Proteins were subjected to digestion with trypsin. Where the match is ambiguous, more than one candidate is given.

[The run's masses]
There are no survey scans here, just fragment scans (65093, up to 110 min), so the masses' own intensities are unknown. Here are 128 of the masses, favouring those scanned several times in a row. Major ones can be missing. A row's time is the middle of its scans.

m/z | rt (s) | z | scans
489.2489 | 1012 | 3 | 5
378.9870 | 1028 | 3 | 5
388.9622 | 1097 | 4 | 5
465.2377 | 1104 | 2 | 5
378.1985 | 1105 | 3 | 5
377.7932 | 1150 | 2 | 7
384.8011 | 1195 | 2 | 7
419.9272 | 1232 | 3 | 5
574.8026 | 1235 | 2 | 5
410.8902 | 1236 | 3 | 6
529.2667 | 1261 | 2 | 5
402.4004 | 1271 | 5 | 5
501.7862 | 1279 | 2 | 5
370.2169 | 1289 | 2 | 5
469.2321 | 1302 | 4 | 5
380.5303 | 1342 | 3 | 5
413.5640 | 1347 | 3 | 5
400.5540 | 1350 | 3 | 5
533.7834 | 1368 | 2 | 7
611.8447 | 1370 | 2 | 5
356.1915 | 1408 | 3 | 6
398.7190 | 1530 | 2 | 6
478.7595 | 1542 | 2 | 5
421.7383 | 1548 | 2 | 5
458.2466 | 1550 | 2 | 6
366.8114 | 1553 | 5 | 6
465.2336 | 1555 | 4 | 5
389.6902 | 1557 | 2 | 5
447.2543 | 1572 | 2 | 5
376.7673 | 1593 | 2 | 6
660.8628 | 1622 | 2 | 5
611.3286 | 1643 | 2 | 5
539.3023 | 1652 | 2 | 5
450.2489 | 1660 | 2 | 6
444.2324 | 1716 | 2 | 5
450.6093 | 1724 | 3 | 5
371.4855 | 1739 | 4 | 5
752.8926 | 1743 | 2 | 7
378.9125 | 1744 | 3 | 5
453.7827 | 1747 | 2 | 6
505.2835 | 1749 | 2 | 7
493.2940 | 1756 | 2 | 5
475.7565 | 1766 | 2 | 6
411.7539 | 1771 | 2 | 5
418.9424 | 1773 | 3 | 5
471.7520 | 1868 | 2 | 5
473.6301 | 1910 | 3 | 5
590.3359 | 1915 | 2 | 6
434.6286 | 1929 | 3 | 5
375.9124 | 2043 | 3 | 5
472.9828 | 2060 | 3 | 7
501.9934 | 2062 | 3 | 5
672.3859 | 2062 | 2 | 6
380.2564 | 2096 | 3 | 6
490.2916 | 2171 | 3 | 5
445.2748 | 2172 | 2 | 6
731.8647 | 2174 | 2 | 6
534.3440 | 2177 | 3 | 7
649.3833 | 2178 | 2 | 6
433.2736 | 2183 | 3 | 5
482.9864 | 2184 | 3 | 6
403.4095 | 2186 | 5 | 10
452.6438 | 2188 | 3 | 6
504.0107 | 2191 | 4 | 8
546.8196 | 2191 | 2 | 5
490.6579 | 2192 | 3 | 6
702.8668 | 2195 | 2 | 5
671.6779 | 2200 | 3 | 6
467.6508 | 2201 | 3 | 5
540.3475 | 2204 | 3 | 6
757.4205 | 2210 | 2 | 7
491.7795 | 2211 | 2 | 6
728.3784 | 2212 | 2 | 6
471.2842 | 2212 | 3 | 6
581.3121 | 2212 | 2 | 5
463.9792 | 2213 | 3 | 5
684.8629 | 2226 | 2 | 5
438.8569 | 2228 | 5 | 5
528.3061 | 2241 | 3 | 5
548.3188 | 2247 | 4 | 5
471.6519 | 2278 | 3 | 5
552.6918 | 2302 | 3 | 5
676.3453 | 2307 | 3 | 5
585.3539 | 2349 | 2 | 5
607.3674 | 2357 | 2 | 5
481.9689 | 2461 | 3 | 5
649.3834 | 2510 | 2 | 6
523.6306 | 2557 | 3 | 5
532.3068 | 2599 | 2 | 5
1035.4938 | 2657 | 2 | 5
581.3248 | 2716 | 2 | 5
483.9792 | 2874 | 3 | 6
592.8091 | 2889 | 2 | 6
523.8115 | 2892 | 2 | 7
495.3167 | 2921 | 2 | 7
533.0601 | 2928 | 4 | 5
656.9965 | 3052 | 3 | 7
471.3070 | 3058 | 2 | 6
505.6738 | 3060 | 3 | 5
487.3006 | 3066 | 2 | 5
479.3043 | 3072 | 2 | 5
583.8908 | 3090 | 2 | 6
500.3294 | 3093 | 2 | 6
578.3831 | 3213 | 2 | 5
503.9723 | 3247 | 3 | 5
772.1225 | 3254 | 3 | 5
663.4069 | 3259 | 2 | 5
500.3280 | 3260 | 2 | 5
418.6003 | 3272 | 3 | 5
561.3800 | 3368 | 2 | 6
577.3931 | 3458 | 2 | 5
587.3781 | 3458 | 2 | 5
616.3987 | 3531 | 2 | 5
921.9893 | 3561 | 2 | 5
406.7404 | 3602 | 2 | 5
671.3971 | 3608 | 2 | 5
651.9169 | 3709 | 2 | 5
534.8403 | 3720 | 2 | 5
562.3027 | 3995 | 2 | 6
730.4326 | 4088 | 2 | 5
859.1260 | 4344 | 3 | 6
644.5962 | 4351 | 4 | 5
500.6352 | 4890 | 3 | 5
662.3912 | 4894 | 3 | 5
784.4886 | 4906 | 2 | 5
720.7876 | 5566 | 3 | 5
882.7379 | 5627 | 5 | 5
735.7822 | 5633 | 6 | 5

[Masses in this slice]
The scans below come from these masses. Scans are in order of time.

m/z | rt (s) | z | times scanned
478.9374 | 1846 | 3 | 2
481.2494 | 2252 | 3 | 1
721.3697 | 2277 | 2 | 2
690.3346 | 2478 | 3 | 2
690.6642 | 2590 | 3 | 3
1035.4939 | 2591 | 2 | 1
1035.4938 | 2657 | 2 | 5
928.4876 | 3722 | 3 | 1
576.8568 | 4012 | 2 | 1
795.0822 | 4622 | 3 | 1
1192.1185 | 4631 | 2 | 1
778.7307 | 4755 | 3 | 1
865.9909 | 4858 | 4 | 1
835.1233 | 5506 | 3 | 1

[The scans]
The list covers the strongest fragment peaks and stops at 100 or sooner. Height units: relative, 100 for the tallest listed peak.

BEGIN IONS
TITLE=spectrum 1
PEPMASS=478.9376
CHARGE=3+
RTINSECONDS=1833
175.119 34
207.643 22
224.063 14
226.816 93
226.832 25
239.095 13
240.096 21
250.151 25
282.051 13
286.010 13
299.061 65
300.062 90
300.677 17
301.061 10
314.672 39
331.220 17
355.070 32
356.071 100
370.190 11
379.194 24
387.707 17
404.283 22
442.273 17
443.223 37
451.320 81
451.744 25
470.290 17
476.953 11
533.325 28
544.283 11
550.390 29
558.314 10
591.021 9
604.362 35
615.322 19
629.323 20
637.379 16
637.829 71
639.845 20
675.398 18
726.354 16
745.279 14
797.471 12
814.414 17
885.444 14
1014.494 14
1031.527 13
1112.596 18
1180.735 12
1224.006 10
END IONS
ID: (tmtpro)-VEAAQATERR
Reliability: confident
Identified fragments: 175.119 -> y1 | 331.220 -> y2 | 451.744 -> y8^2 | 1031.527 -> y9 | 404.283 -> b1 | 533.325 -> b2 | 604.362 -> b3 | 675.398 -> b4 | 544.283 -> y4-NH3 | 615.322 -> y5-NH3 | 814.414 -> y7-NH3 | 1014.494 -> y9-NH3

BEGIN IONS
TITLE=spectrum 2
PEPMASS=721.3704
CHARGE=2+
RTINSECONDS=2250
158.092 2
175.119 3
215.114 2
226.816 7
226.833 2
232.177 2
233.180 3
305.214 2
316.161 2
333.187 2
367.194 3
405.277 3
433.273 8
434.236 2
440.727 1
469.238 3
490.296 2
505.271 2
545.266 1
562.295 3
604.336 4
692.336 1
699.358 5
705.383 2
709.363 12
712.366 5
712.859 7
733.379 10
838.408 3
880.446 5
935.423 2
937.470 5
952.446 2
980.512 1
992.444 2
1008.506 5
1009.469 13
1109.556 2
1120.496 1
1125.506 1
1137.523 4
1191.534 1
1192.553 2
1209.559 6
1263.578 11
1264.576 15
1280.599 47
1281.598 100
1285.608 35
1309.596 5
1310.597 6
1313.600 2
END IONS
ID: (tmtpro)-QGNEFGATTGR
Reliability: confident
Identified fragments: 175.119 -> y1 | 333.187 -> y3 | 434.236 -> y4 | 505.271 -> y5 | 562.295 -> y6 | 709.363 -> y7 | 838.408 -> y8 | 952.446 -> y9 | 1009.469 -> y10 | 433.273 -> b1 | 490.296 -> b2 | 604.336 -> b3 | 733.379 -> b4 | 880.446 -> b5 | 937.470 -> b6 | 1008.506 -> b7 | 1109.556 -> b8 | 158.092 -> y1-NH3 | 215.114 -> y2-NH3 | 316.161 -> y3-NH3 | 545.266 -> y6-NH3 | 692.336 -> y7-NH3 | 935.423 -> y9-NH3 | 992.444 -> y10-NH3 | 405.277 -> a1 | 705.383 -> a4 | 980.512 -> a7 | 712.366 -> p-H2O^2 | 712.859 -> p-NH3^2 | 305.214 -> intact tag

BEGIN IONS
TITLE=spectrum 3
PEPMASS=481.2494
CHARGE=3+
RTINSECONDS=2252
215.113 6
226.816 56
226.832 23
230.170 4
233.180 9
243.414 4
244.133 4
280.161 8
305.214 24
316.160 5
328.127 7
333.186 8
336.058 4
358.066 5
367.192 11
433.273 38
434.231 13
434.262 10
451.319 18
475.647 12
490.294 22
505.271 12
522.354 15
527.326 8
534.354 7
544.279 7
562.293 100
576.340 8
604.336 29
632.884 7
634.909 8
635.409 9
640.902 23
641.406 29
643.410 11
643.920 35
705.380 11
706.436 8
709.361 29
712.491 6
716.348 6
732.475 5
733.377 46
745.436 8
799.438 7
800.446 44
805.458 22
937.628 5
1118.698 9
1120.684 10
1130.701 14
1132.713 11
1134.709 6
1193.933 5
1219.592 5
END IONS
The same neutral mass as scan 2, in a different charge state and at about the same time. The peaks in common include that scan's b2, b3, b4, y3, y4, y5, y6 and y7.
ID: (tmtpro)-QGNEFGATTGR
Reliability: confident
Identified fragments: 333.186 -> y3 | 434.231 -> y4 | 505.271 -> y5 | 562.293 -> y6 | 709.361 -> y7 | 433.273 -> b1 | 490.294 -> b2 | 604.336 -> b3 | 733.377 -> b4 | 215.113 -> y2-NH3 | 316.160 -> y3-NH3 | 244.133 -> y5-H2O^2 | 544.279 -> y6-H2O | 716.348 -> b4-NH3 | 576.340 -> a3 | 705.380 -> a4 | 305.214 -> intact tag

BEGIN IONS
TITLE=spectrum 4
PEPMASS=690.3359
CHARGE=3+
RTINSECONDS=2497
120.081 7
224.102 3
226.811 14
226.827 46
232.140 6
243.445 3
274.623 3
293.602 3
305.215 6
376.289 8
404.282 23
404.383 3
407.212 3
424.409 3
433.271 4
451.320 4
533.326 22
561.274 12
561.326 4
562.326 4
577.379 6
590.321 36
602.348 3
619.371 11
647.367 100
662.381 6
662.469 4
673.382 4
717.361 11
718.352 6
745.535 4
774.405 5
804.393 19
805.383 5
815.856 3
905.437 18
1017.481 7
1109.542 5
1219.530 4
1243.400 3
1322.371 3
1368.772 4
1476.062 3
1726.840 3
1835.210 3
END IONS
ID: (tmtpro)-NGNPSGEGFTSGVTNNGR
Reliability: confident
Identified fragments: 232.140 -> y2 | 561.274 -> y5 | 717.361 -> y7 | 804.393 -> y8 | 905.437 -> y9 | 1109.542 -> y11 | 590.321 -> b3 | 774.405 -> b5 | 1017.481 -> b8 | 562.326 -> a3 | 120.081 -> imm. F | 305.215 -> intact tag

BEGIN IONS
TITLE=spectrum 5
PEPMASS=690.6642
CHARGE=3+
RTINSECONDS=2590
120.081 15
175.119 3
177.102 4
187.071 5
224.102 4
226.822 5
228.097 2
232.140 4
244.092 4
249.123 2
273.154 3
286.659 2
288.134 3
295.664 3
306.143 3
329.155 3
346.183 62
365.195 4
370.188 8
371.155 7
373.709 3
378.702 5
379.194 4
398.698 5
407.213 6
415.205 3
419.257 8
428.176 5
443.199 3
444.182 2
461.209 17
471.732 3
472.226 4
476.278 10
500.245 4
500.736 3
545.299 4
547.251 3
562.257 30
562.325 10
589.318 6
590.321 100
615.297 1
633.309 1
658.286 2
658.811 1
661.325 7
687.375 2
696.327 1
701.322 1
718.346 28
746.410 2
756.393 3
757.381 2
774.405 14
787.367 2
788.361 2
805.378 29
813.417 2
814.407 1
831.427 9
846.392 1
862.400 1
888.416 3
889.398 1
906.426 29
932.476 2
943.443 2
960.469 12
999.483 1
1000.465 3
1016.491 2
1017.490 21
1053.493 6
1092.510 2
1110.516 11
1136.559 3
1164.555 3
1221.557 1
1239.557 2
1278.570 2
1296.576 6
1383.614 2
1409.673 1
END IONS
Compared with scan 4, the neutral mass is about 0.98 Da heavier. The peaks in common include scan 4's b3, b5, b8 and y2. Moved by the same mass: scan 4's y5 to 562.257, y7 to 718.346, y8 to 805.378, y9 to 906.426, y11 to 1110.516.
ID: (tmtpro)-NGNPSGEGFTSGVTN(deam)NGR
Reliability: confident
Identified fragments: 175.119 -> y1 | 232.140 -> y2 | 346.183 -> y3 | 461.209 -> y4 | 562.257 -> y5 | 661.325 -> y6 | 718.346 -> y7 | 805.378 -> y8 | 906.426 -> y9 | 1053.493 -> y10 | 1110.516 -> y11 | 1239.557 -> y12 | 1296.576 -> y13 | 1383.614 -> y14 | 419.257 -> b1 | 476.278 -> b2 | 590.321 -> b3 | 687.375 -> b4 | 774.405 -> b5 | 831.427 -> b6 | 960.469 -> b7 | 1017.490 -> b8 | 1164.555 -> b9 | 329.155 -> y3-NH3 | 443.199 -> y4-H2O | 444.182 -> y4-NH3 | 701.322 -> y7-NH3 | 787.367 -> y8-H2O | 888.416 -> y9-H2O | 889.398 -> y9-NH3 | 1092.510 -> y11-H2O | 547.251 -> y11-NH3^2 | 1221.557 -> y12-H2O | 1278.570 -> y13-H2O | 756.393 -> b5-H2O | 757.381 -> b5-NH3 | 813.417 -> b6-H2O | 814.407 -> b6-NH3 | 943.443 -> b7-NH3 | 999.483 -> b8-H2O | 1000.465 -> b8-NH3 | 562.325 -> a3 | 746.410 -> a5 | 932.476 -> a7 | 1136.559 -> a9 | 187.071 -> int GE | 244.092 -> int GEG | 249.123 -> int FT | 288.134 -> int GFT-H2O | 306.143 -> int GFT | 371.155 -> int PSGE | 428.176 -> int PSGEG | 120.081 -> imm. F

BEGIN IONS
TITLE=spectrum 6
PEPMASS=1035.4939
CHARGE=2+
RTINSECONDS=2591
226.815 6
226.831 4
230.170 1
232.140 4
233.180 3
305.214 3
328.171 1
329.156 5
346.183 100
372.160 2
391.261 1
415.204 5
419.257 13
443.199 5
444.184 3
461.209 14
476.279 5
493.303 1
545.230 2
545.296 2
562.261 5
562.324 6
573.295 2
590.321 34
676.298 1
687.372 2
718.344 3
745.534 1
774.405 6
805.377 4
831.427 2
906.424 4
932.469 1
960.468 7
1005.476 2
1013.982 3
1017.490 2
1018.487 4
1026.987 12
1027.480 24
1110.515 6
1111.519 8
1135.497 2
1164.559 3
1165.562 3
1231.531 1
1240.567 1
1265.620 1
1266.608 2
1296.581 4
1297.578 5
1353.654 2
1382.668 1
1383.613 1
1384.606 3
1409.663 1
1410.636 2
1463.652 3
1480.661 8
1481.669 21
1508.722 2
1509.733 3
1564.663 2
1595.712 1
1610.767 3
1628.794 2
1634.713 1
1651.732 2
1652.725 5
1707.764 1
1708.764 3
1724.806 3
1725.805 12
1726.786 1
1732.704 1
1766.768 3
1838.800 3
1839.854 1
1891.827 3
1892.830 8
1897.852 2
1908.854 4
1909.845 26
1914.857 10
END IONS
Same neutral mass as scan 5, in a different charge state and at about the same time. Recurring here: scan 5's y4, y5, y7, y8, y9, y11, y13 and y14.
ID: (tmtpro)-NGNPSGEGFTSGVTN(deam)NGR
Reliability: confident
Identified fragments: 232.140 -> y2 | 346.183 -> y3 | 461.209 -> y4 | 562.261 -> y5 | 718.344 -> y7 | 805.377 -> y8 | 906.424 -> y9 | 1110.515 -> y11 | 1296.581 -> y13 | 1383.613 -> y14 | 1480.661 -> y15 | 1651.732 -> y17 | 419.257 -> b1 | 476.279 -> b2 | 590.321 -> b3 | 687.372 -> b4 | 774.405 -> b5 | 831.427 -> b6 | 960.468 -> b7 | 1017.490 -> b8 | 1164.559 -> b9 | 1409.663 -> b12 | 1508.722 -> b13 | 1724.806 -> b15 | 328.171 -> y3-H2O | 329.156 -> y3-NH3 | 443.199 -> y4-H2O | 444.184 -> y4-NH3 | 545.230 -> y5-NH3 | 1463.652 -> y15-NH3 | 1634.713 -> y17-NH3 | 573.295 -> b3-NH3 | 1707.764 -> b15-NH3 | 391.261 -> a1 | 562.324 -> a3 | 932.469 -> a7 | 1026.987 -> p-NH3^2 | 305.214 -> intact tag | 1027.480 -> p-NH3^2 isotope | 1111.519 -> y11 isotope | 1165.562 -> b9 isotope | 1297.578 -> y13 isotope | 1509.733 -> b13 isotope

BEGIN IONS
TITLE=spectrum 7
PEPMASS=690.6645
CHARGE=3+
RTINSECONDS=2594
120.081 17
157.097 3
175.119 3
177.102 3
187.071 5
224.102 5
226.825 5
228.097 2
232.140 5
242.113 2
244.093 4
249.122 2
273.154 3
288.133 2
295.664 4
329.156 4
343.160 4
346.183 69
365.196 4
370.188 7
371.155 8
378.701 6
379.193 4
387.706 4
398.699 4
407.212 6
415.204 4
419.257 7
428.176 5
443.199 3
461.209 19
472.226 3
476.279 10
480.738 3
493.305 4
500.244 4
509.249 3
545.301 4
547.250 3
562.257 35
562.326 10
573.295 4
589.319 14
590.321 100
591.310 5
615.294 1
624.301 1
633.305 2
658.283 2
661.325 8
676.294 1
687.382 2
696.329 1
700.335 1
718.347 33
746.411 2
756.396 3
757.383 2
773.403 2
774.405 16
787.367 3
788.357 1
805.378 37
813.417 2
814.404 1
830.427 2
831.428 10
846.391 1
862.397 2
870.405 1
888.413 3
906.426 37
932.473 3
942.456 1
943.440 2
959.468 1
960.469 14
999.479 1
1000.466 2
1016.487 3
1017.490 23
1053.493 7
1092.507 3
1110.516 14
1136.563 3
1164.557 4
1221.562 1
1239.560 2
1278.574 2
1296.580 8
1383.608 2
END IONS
The same precursor as scan 5 and at about the same time. Shared peaks include scan 5's y7, y8, y9, y10, y11, y12, y13 and y14.
ID: (tmtpro)-NGNPSGEGFTSGVTN(deam)NGR
Reliability: confident
Identified fragments: 175.119 -> y1 | 232.140 -> y2 | 346.183 -> y3 | 461.209 -> y4 | 562.257 -> y5 | 661.325 -> y6 | 718.347 -> y7 | 805.378 -> y8 | 906.426 -> y9 | 1053.493 -> y10 | 1110.516 -> y11 | 1239.560 -> y12 | 1296.580 -> y13 | 1383.608 -> y14 | 419.257 -> b1 | 476.279 -> b2 | 590.321 -> b3 | 774.405 -> b5 | 831.428 -> b6 | 960.469 -> b7 | 1017.490 -> b8 | 1164.557 -> b9 | 329.156 -> y3-NH3 | 443.199 -> y4-H2O | 700.335 -> y7-H2O | 787.367 -> y8-H2O | 788.357 -> y8-NH3 | 888.413 -> y9-H2O | 1092.507 -> y11-H2O | 547.250 -> y11-NH3^2 | 1278.574 -> y13-H2O | 573.295 -> b3-NH3 | 756.396 -> b5-H2O | 757.383 -> b5-NH3 | 813.417 -> b6-H2O | 814.404 -> b6-NH3 | 942.456 -> b7-H2O | 943.440 -> b7-NH3 | 999.479 -> b8-H2O | 1000.466 -> b8-NH3 | 562.326 -> a3 | 746.411 -> a5 | 932.473 -> a7 | 1136.563 -> a9 | 157.097 -> int GV | 187.071 -> int GE | 224.102 -> int PSG-H2O | 242.113 -> int PSG | 244.093 -> int GEG | 249.122 -> int FT | 371.155 -> int PSGE | 428.176 -> int PSGEG | 120.081 -> imm. F

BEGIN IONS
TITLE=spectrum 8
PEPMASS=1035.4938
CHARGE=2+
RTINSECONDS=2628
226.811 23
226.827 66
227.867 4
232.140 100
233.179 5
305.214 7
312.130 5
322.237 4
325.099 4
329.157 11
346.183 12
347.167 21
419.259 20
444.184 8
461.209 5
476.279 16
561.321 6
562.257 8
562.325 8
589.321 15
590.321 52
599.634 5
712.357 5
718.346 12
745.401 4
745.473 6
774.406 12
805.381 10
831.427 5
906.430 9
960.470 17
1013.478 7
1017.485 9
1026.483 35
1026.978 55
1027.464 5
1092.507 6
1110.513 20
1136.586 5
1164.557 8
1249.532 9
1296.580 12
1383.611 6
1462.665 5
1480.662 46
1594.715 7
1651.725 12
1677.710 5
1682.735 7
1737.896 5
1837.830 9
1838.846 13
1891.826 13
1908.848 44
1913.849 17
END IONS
The same precursor as scan 6. A modification may sit on another residue here, which would move the fragments between the two sites. The peaks in common include scan 6's y7, y8, y9, y11, y13, y14, y15 and y17.
ID: (tmtpro)-NGNPSGEGFTSGVTNN(deam)GR
Reliability: confident
Identified fragments: 232.140 -> y2 | 347.167 -> y3 | 461.209 -> y4 | 562.257 -> y5 | 718.346 -> y7 | 805.381 -> y8 | 906.430 -> y9 | 1110.513 -> y11 | 1296.580 -> y13 | 1383.611 -> y14 | 1480.662 -> y15 | 1594.715 -> y16 | 1651.725 -> y17 | 419.259 -> b1 | 476.279 -> b2 | 590.321 -> b3 | 774.406 -> b5 | 831.427 -> b6 | 960.470 -> b7 | 1017.485 -> b8 | 1164.557 -> b9 | 1838.846 -> b16 | 329.157 -> y3-H2O | 444.184 -> y4-NH3 | 1092.507 -> y11-H2O | 1462.665 -> y15-H2O | 562.325 -> a3 | 1026.483 -> p-H2O^2 | 1026.978 -> p-NH3^2 | 305.214 -> intact tag

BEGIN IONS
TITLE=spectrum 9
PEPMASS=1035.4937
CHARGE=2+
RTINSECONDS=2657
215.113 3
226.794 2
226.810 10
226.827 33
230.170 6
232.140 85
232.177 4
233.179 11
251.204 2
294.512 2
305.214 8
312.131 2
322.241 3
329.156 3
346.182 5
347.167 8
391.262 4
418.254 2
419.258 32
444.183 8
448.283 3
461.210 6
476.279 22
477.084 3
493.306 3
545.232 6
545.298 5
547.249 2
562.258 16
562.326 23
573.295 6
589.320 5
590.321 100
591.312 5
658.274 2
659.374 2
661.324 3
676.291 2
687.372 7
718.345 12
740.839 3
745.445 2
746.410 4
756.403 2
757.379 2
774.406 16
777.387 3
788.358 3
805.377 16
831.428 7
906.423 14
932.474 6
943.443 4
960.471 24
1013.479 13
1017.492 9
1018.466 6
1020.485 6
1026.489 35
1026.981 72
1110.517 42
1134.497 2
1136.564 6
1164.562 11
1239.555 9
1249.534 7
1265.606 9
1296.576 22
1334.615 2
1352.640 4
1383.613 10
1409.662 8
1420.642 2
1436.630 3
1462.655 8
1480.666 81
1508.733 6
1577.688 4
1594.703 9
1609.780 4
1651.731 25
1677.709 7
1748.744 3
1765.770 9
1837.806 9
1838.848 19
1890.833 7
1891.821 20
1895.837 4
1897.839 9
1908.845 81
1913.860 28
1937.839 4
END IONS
The same precursor as scan 8 and at about the same time. Recurring here: scan 8's y8, y9, y11, y13, y14, y15, y16 and y17.
ID: (tmtpro)-NGNPSGEGFTSGVTNN(deam)GR
Reliability: confident
Identified fragments: 232.140 -> y2 | 347.167 -> y3 | 461.210 -> y4 | 562.258 -> y5 | 661.324 -> y6 | 718.345 -> y7 | 805.377 -> y8 | 906.423 -> y9 | 1110.517 -> y11 | 1239.555 -> y12 | 1296.576 -> y13 | 1383.613 -> y14 | 1480.666 -> y15 | 740.839 -> y15^2 | 1594.703 -> y16 | 1651.731 -> y17 | 419.258 -> b1 | 476.279 -> b2 | 590.321 -> b3 | 687.372 -> b4 | 774.406 -> b5 | 831.428 -> b6 | 960.471 -> b7 | 1017.492 -> b8 | 1164.562 -> b9 | 1265.606 -> b10 | 1352.640 -> b11 | 1409.662 -> b12 | 1508.733 -> b13 | 1609.780 -> b14 | 1838.848 -> b16 | 215.113 -> y2-NH3 | 329.156 -> y3-H2O | 444.183 -> y4-NH3 | 545.232 -> y5-NH3 | 788.358 -> y8-NH3 | 547.249 -> y11-NH3^2 | 1462.655 -> y15-H2O | 1577.688 -> y16-NH3 | 573.295 -> b3-NH3 | 757.379 -> b5-NH3 | 943.443 -> b7-NH3 | 391.262 -> a1 | 448.283 -> a2 | 562.326 -> a3 | 746.410 -> a5 | 932.474 -> a7 | 1136.564 -> a9 | 1026.489 -> p-H2O^2 | 1026.981 -> p-NH3^2 | 305.214 -> intact tag

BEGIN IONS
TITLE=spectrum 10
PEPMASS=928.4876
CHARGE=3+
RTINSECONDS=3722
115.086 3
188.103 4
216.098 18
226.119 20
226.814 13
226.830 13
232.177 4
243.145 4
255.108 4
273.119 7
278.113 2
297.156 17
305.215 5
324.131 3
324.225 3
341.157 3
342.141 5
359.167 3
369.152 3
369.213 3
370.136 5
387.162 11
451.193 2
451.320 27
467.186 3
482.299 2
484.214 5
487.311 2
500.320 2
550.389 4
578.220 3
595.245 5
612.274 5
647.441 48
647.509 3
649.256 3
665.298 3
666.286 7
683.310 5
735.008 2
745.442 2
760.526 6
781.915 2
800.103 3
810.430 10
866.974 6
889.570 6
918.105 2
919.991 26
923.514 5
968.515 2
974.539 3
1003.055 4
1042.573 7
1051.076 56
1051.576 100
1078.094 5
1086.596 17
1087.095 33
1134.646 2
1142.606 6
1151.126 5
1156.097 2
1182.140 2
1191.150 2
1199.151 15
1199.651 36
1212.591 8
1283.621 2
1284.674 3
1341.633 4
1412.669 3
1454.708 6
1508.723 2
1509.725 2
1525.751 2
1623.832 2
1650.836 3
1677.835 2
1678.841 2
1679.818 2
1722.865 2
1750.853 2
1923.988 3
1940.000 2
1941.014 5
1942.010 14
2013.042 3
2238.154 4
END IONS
ID: NTGNPQAPGTLIGASRDEDELPVK(tmtpro)
Reliability: confident
Identified fragments: 451.320 -> y1 | 550.389 -> y2 | 647.441 -> y3 | 324.225 -> y3^2 | 760.526 -> y4 | 889.570 -> y5 | 781.915 -> y11^2 | 810.430 -> y12^2 | 866.974 -> y13^2 | 923.514 -> y14^2 | 1051.076 -> y17^2 | 1086.596 -> y18^2 | 1199.151 -> y20^2 | 1284.674 -> y22^2 | 216.098 -> b2 | 273.119 -> b3 | 387.162 -> b4 | 484.214 -> b5 | 612.274 -> b6 | 683.310 -> b7 | 255.108 -> b3-H2O | 369.152 -> b4-H2O | 370.136 -> b4-NH3 | 467.186 -> b5-NH3 | 595.245 -> b6-NH3 | 665.298 -> b7-H2O | 666.286 -> b7-NH3 | 188.103 -> a2 | 359.167 -> a4 | 226.119 -> int PQ | 297.156 -> int PQA | 369.213 -> int PGTL | 482.299 -> int PGTLI | 305.215 -> intact tag | 1051.576 -> y17^2 isotope | 1087.095 -> y18^2 isotope | 1199.651 -> y20^2 isotope

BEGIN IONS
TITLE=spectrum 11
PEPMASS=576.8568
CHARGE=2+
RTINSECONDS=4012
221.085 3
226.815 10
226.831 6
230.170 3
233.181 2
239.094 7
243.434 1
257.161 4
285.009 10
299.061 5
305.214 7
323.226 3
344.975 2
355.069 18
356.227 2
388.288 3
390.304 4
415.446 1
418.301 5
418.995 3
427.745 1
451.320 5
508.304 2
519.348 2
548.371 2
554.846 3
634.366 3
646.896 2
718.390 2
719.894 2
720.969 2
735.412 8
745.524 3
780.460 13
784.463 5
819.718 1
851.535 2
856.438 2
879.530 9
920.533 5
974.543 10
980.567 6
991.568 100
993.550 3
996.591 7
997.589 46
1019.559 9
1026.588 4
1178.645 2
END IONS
ID: (tmtpro)-ITGFGVVR
Reliability: probable
Identified fragments: 634.366 -> y6 | 735.412 -> y7 | 418.301 -> b1 | 519.348 -> b2 | 780.460 -> b5 | 879.530 -> b6 | 257.161 -> y2-NH3 | 356.227 -> y3-NH3 | 718.390 -> y7-NH3 | 390.304 -> a1 | 548.371 -> a3 | 851.535 -> a6 | 305.214 -> intact tag

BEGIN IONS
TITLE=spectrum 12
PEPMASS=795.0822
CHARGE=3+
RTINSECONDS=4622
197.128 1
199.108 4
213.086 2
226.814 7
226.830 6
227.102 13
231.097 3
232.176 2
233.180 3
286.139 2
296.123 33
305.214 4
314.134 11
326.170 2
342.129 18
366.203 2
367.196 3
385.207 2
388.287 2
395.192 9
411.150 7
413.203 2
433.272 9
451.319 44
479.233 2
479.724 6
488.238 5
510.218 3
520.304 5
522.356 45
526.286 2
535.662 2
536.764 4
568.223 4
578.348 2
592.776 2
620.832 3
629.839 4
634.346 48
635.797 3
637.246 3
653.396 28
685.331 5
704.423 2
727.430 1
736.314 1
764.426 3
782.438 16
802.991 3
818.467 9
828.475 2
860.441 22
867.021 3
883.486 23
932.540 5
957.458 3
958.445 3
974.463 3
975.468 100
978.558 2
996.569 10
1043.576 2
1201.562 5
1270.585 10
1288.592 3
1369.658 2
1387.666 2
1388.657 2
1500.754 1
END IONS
ID: (tmtpro)-QSNPEDPESVLTEMAK(tmtpro)
Reliability: confident
Identified fragments: 451.319 -> y1 | 522.356 -> y2 | 653.396 -> y3 | 782.438 -> y4 | 883.486 -> y5 | 996.569 -> y6 | 433.272 -> b1 | 520.304 -> b2 | 634.346 -> b3 | 860.441 -> b5 | 975.468 -> b6 | 1201.562 -> b8 | 1288.592 -> b9 | 1387.666 -> b10 | 1500.754 -> b11 | 764.426 -> y4-H2O | 978.558 -> y6-H2O | 957.458 -> b6-H2O | 958.445 -> b6-NH3 | 1270.585 -> b9-H2O | 1369.658 -> b10-H2O | 199.108 -> int PE-CO | 213.086 -> int DP | 227.102 -> int PE | 231.097 -> int TE | 296.123 -> int PES-H2O | 314.134 -> int PES | 342.129 -> int PED | 413.203 -> int PESV | 526.286 -> int PESVL | 568.223 -> int PEDPE | 305.214 -> intact tag

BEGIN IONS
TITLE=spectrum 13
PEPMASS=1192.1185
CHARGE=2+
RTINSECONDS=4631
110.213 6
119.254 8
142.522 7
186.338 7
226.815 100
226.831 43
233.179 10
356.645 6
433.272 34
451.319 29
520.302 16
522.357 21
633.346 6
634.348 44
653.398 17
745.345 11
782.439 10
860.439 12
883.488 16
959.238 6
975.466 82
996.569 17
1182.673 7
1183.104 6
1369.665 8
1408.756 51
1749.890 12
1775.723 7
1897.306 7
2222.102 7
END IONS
The same neutral mass as scan 12, in a different charge state and at about the same time. Shared peaks include scan 12's b5, b6, y1, y2, y3, y4, y5 and y6.
ID: (tmtpro)-QSNPEDPESVLTEMAK(tmtpro)
Reliability: confident
Identified fragments: 451.319 -> y1 | 522.357 -> y2 | 653.398 -> y3 | 782.439 -> y4 | 883.488 -> y5 | 996.569 -> y6 | 1182.673 -> y8 | 1408.756 -> y10 | 1749.890 -> y13 | 433.272 -> b1 | 520.302 -> b2 | 634.348 -> b3 | 860.439 -> b5 | 975.466 -> b6 | 1369.665 -> b10-H2O | 1183.104 -> p-H2O^2

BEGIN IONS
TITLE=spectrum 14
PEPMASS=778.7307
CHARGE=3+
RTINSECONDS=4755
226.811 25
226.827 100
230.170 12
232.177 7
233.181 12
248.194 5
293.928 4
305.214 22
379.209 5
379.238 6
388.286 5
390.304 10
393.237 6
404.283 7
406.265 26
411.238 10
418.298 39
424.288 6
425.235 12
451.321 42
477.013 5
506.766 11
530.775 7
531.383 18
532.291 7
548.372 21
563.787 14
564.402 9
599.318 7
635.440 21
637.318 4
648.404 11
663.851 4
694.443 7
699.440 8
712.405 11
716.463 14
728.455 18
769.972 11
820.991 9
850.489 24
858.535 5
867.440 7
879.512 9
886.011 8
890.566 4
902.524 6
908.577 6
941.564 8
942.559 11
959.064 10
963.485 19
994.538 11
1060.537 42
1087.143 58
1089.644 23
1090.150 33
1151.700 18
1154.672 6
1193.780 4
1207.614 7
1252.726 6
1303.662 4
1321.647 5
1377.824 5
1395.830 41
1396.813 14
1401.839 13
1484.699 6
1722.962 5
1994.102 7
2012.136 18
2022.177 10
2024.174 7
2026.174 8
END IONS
ID: (tmtpro)-FM(ox)LHYNFPPYSVGEVGR selected as M+1
Reliability: likely
Identified fragments: 963.485 -> y9 | 1060.537 -> y10 | 530.775 -> y10^2 | 1207.614 -> y11 | 1321.647 -> y12 | 1484.699 -> y13 | 599.318 -> b2 | 712.405 -> b3 | 425.235 -> b4^2 | 506.766 -> b5^2 | 563.787 -> b6^2 | 637.318 -> b7^2 | 1303.662 -> y12-H2O | 648.404 -> b3-CH4SO | 424.288 -> a1 | 305.214 -> intact tag

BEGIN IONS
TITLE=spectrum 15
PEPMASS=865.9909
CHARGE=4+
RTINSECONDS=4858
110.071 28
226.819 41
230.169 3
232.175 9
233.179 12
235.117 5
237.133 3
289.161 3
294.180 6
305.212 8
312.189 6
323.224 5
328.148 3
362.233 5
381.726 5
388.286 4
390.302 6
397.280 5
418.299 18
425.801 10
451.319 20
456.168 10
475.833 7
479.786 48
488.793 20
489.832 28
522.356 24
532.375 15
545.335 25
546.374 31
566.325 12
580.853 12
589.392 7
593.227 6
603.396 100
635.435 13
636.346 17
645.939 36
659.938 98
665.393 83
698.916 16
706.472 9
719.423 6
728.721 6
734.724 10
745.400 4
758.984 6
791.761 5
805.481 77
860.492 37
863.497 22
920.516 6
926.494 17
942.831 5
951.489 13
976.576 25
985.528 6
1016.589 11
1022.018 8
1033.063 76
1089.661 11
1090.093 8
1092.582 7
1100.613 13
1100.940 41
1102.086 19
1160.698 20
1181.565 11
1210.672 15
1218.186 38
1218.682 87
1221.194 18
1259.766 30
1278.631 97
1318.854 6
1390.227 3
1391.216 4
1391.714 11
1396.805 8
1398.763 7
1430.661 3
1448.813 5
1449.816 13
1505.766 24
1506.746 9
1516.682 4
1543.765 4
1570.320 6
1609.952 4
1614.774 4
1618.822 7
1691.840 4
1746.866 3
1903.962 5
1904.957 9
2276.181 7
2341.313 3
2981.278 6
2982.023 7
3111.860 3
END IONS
ID: (tmtpro)-GFGVPTLIAVHPENDPK(tmtpro)GEGMAIAK(tmtpro)
Reliability: confident
Identified fragments: 451.319 -> y1 | 522.356 -> y2 | 635.435 -> y3 | 706.472 -> y4 | 1609.952 -> y10 | 805.481 -> y10^2 | 1033.063 -> y14^2 | 734.724 -> y15^3 | 362.233 -> b1 | 566.325 -> b3 | 665.393 -> b4 | 863.497 -> b6 | 976.576 -> b7 | 1089.661 -> b8 | 1160.698 -> b9 | 1259.766 -> b10 | 698.916 -> b11^2 | 926.494 -> b15^2 | 942.831 -> b22^3 | 1092.582 -> y15-H2O^2 | 1210.672 -> b18-H2O^2 | 294.180 -> int PTL-H2O | 312.189 -> int PTL | 397.280 -> int LIAV | 456.168 -> int PEND | 985.528 -> int PENDPK(tmtpro) | 110.071 -> imm. H | 305.212 -> intact tag
Likely also present: (tmtpro)-IK(tmtpro)QINLPTEVSEAIYNR (3+, m/z 866.17): 289.161 -> y2 | 636.346 -> y5 | 951.489 -> y8 | 1278.631 -> y11 | 1391.714 -> y12

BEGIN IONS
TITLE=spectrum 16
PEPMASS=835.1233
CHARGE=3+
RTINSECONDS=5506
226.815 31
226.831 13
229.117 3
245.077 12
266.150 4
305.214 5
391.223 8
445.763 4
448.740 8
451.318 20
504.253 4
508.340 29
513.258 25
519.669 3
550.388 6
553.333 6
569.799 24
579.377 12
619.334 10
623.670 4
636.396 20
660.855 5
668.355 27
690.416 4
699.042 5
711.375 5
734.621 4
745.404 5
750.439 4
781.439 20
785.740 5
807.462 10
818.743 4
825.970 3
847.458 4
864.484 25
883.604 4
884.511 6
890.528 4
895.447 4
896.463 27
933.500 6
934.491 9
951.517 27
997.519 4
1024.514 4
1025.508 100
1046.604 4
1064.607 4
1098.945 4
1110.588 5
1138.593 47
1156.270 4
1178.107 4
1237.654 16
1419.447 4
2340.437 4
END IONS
ID: (tmtpro)-TFDLDELVTTLSGGNGAGK(tmtpro)
Reliability: confident
Identified fragments: 451.318 -> y1 | 508.340 -> y2 | 579.377 -> y3 | 636.396 -> y4 | 750.439 -> y5 | 807.462 -> y6 | 864.484 -> y7 | 951.517 -> y8 | 1064.607 -> y9 | 553.333 -> b2 | 668.355 -> b3 | 781.439 -> b4 | 896.463 -> b5 | 1025.508 -> b6 | 1138.593 -> b7 | 1237.654 -> b8 | 847.458 -> y7-NH3 | 933.500 -> y8-H2O | 934.491 -> y8-NH3 | 997.519 -> a6 | 229.117 -> int DL | 245.077 -> int DE | 305.214 -> intact tag

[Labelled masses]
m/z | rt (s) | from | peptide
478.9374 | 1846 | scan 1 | (tmtpro)-VEAAQATERR
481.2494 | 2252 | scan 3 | (tmtpro)-QGNEFGATTGR
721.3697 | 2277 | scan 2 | (tmtpro)-QGNEFGATTGR
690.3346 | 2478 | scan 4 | (tmtpro)-NGNPSGEGFTSGVTNNGR
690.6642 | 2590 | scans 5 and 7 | (tmtpro)-NGNPSGEGFTSGVTN(deam)NGR
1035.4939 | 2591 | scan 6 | (tmtpro)-NGNPSGEGFTSGVTN(deam)NGR
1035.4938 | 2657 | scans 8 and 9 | (tmtpro)-NGNPSGEGFTSGVTNN(deam)GR
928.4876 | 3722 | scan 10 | NTGNPQAPGTLIGASRDEDELPVK(tmtpro)
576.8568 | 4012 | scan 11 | (tmtpro)-ITGFGVVR
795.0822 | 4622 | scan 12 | (tmtpro)-QSNPEDPESVLTEMAK(tmtpro)
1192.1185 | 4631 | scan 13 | (tmtpro)-QSNPEDPESVLTEMAK(tmtpro)
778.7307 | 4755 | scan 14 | (tmtpro)-FM(ox)LHYNFPPYSVGEVGR selected as M+1 (uncertain)
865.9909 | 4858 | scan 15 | (tmtpro)-GFGVPTLIAVHPENDPK(tmtpro)GEGMAIAK(tmtpro)
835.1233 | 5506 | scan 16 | (tmtpro)-TFDLDELVTTLSGGNGAGK(tmtpro)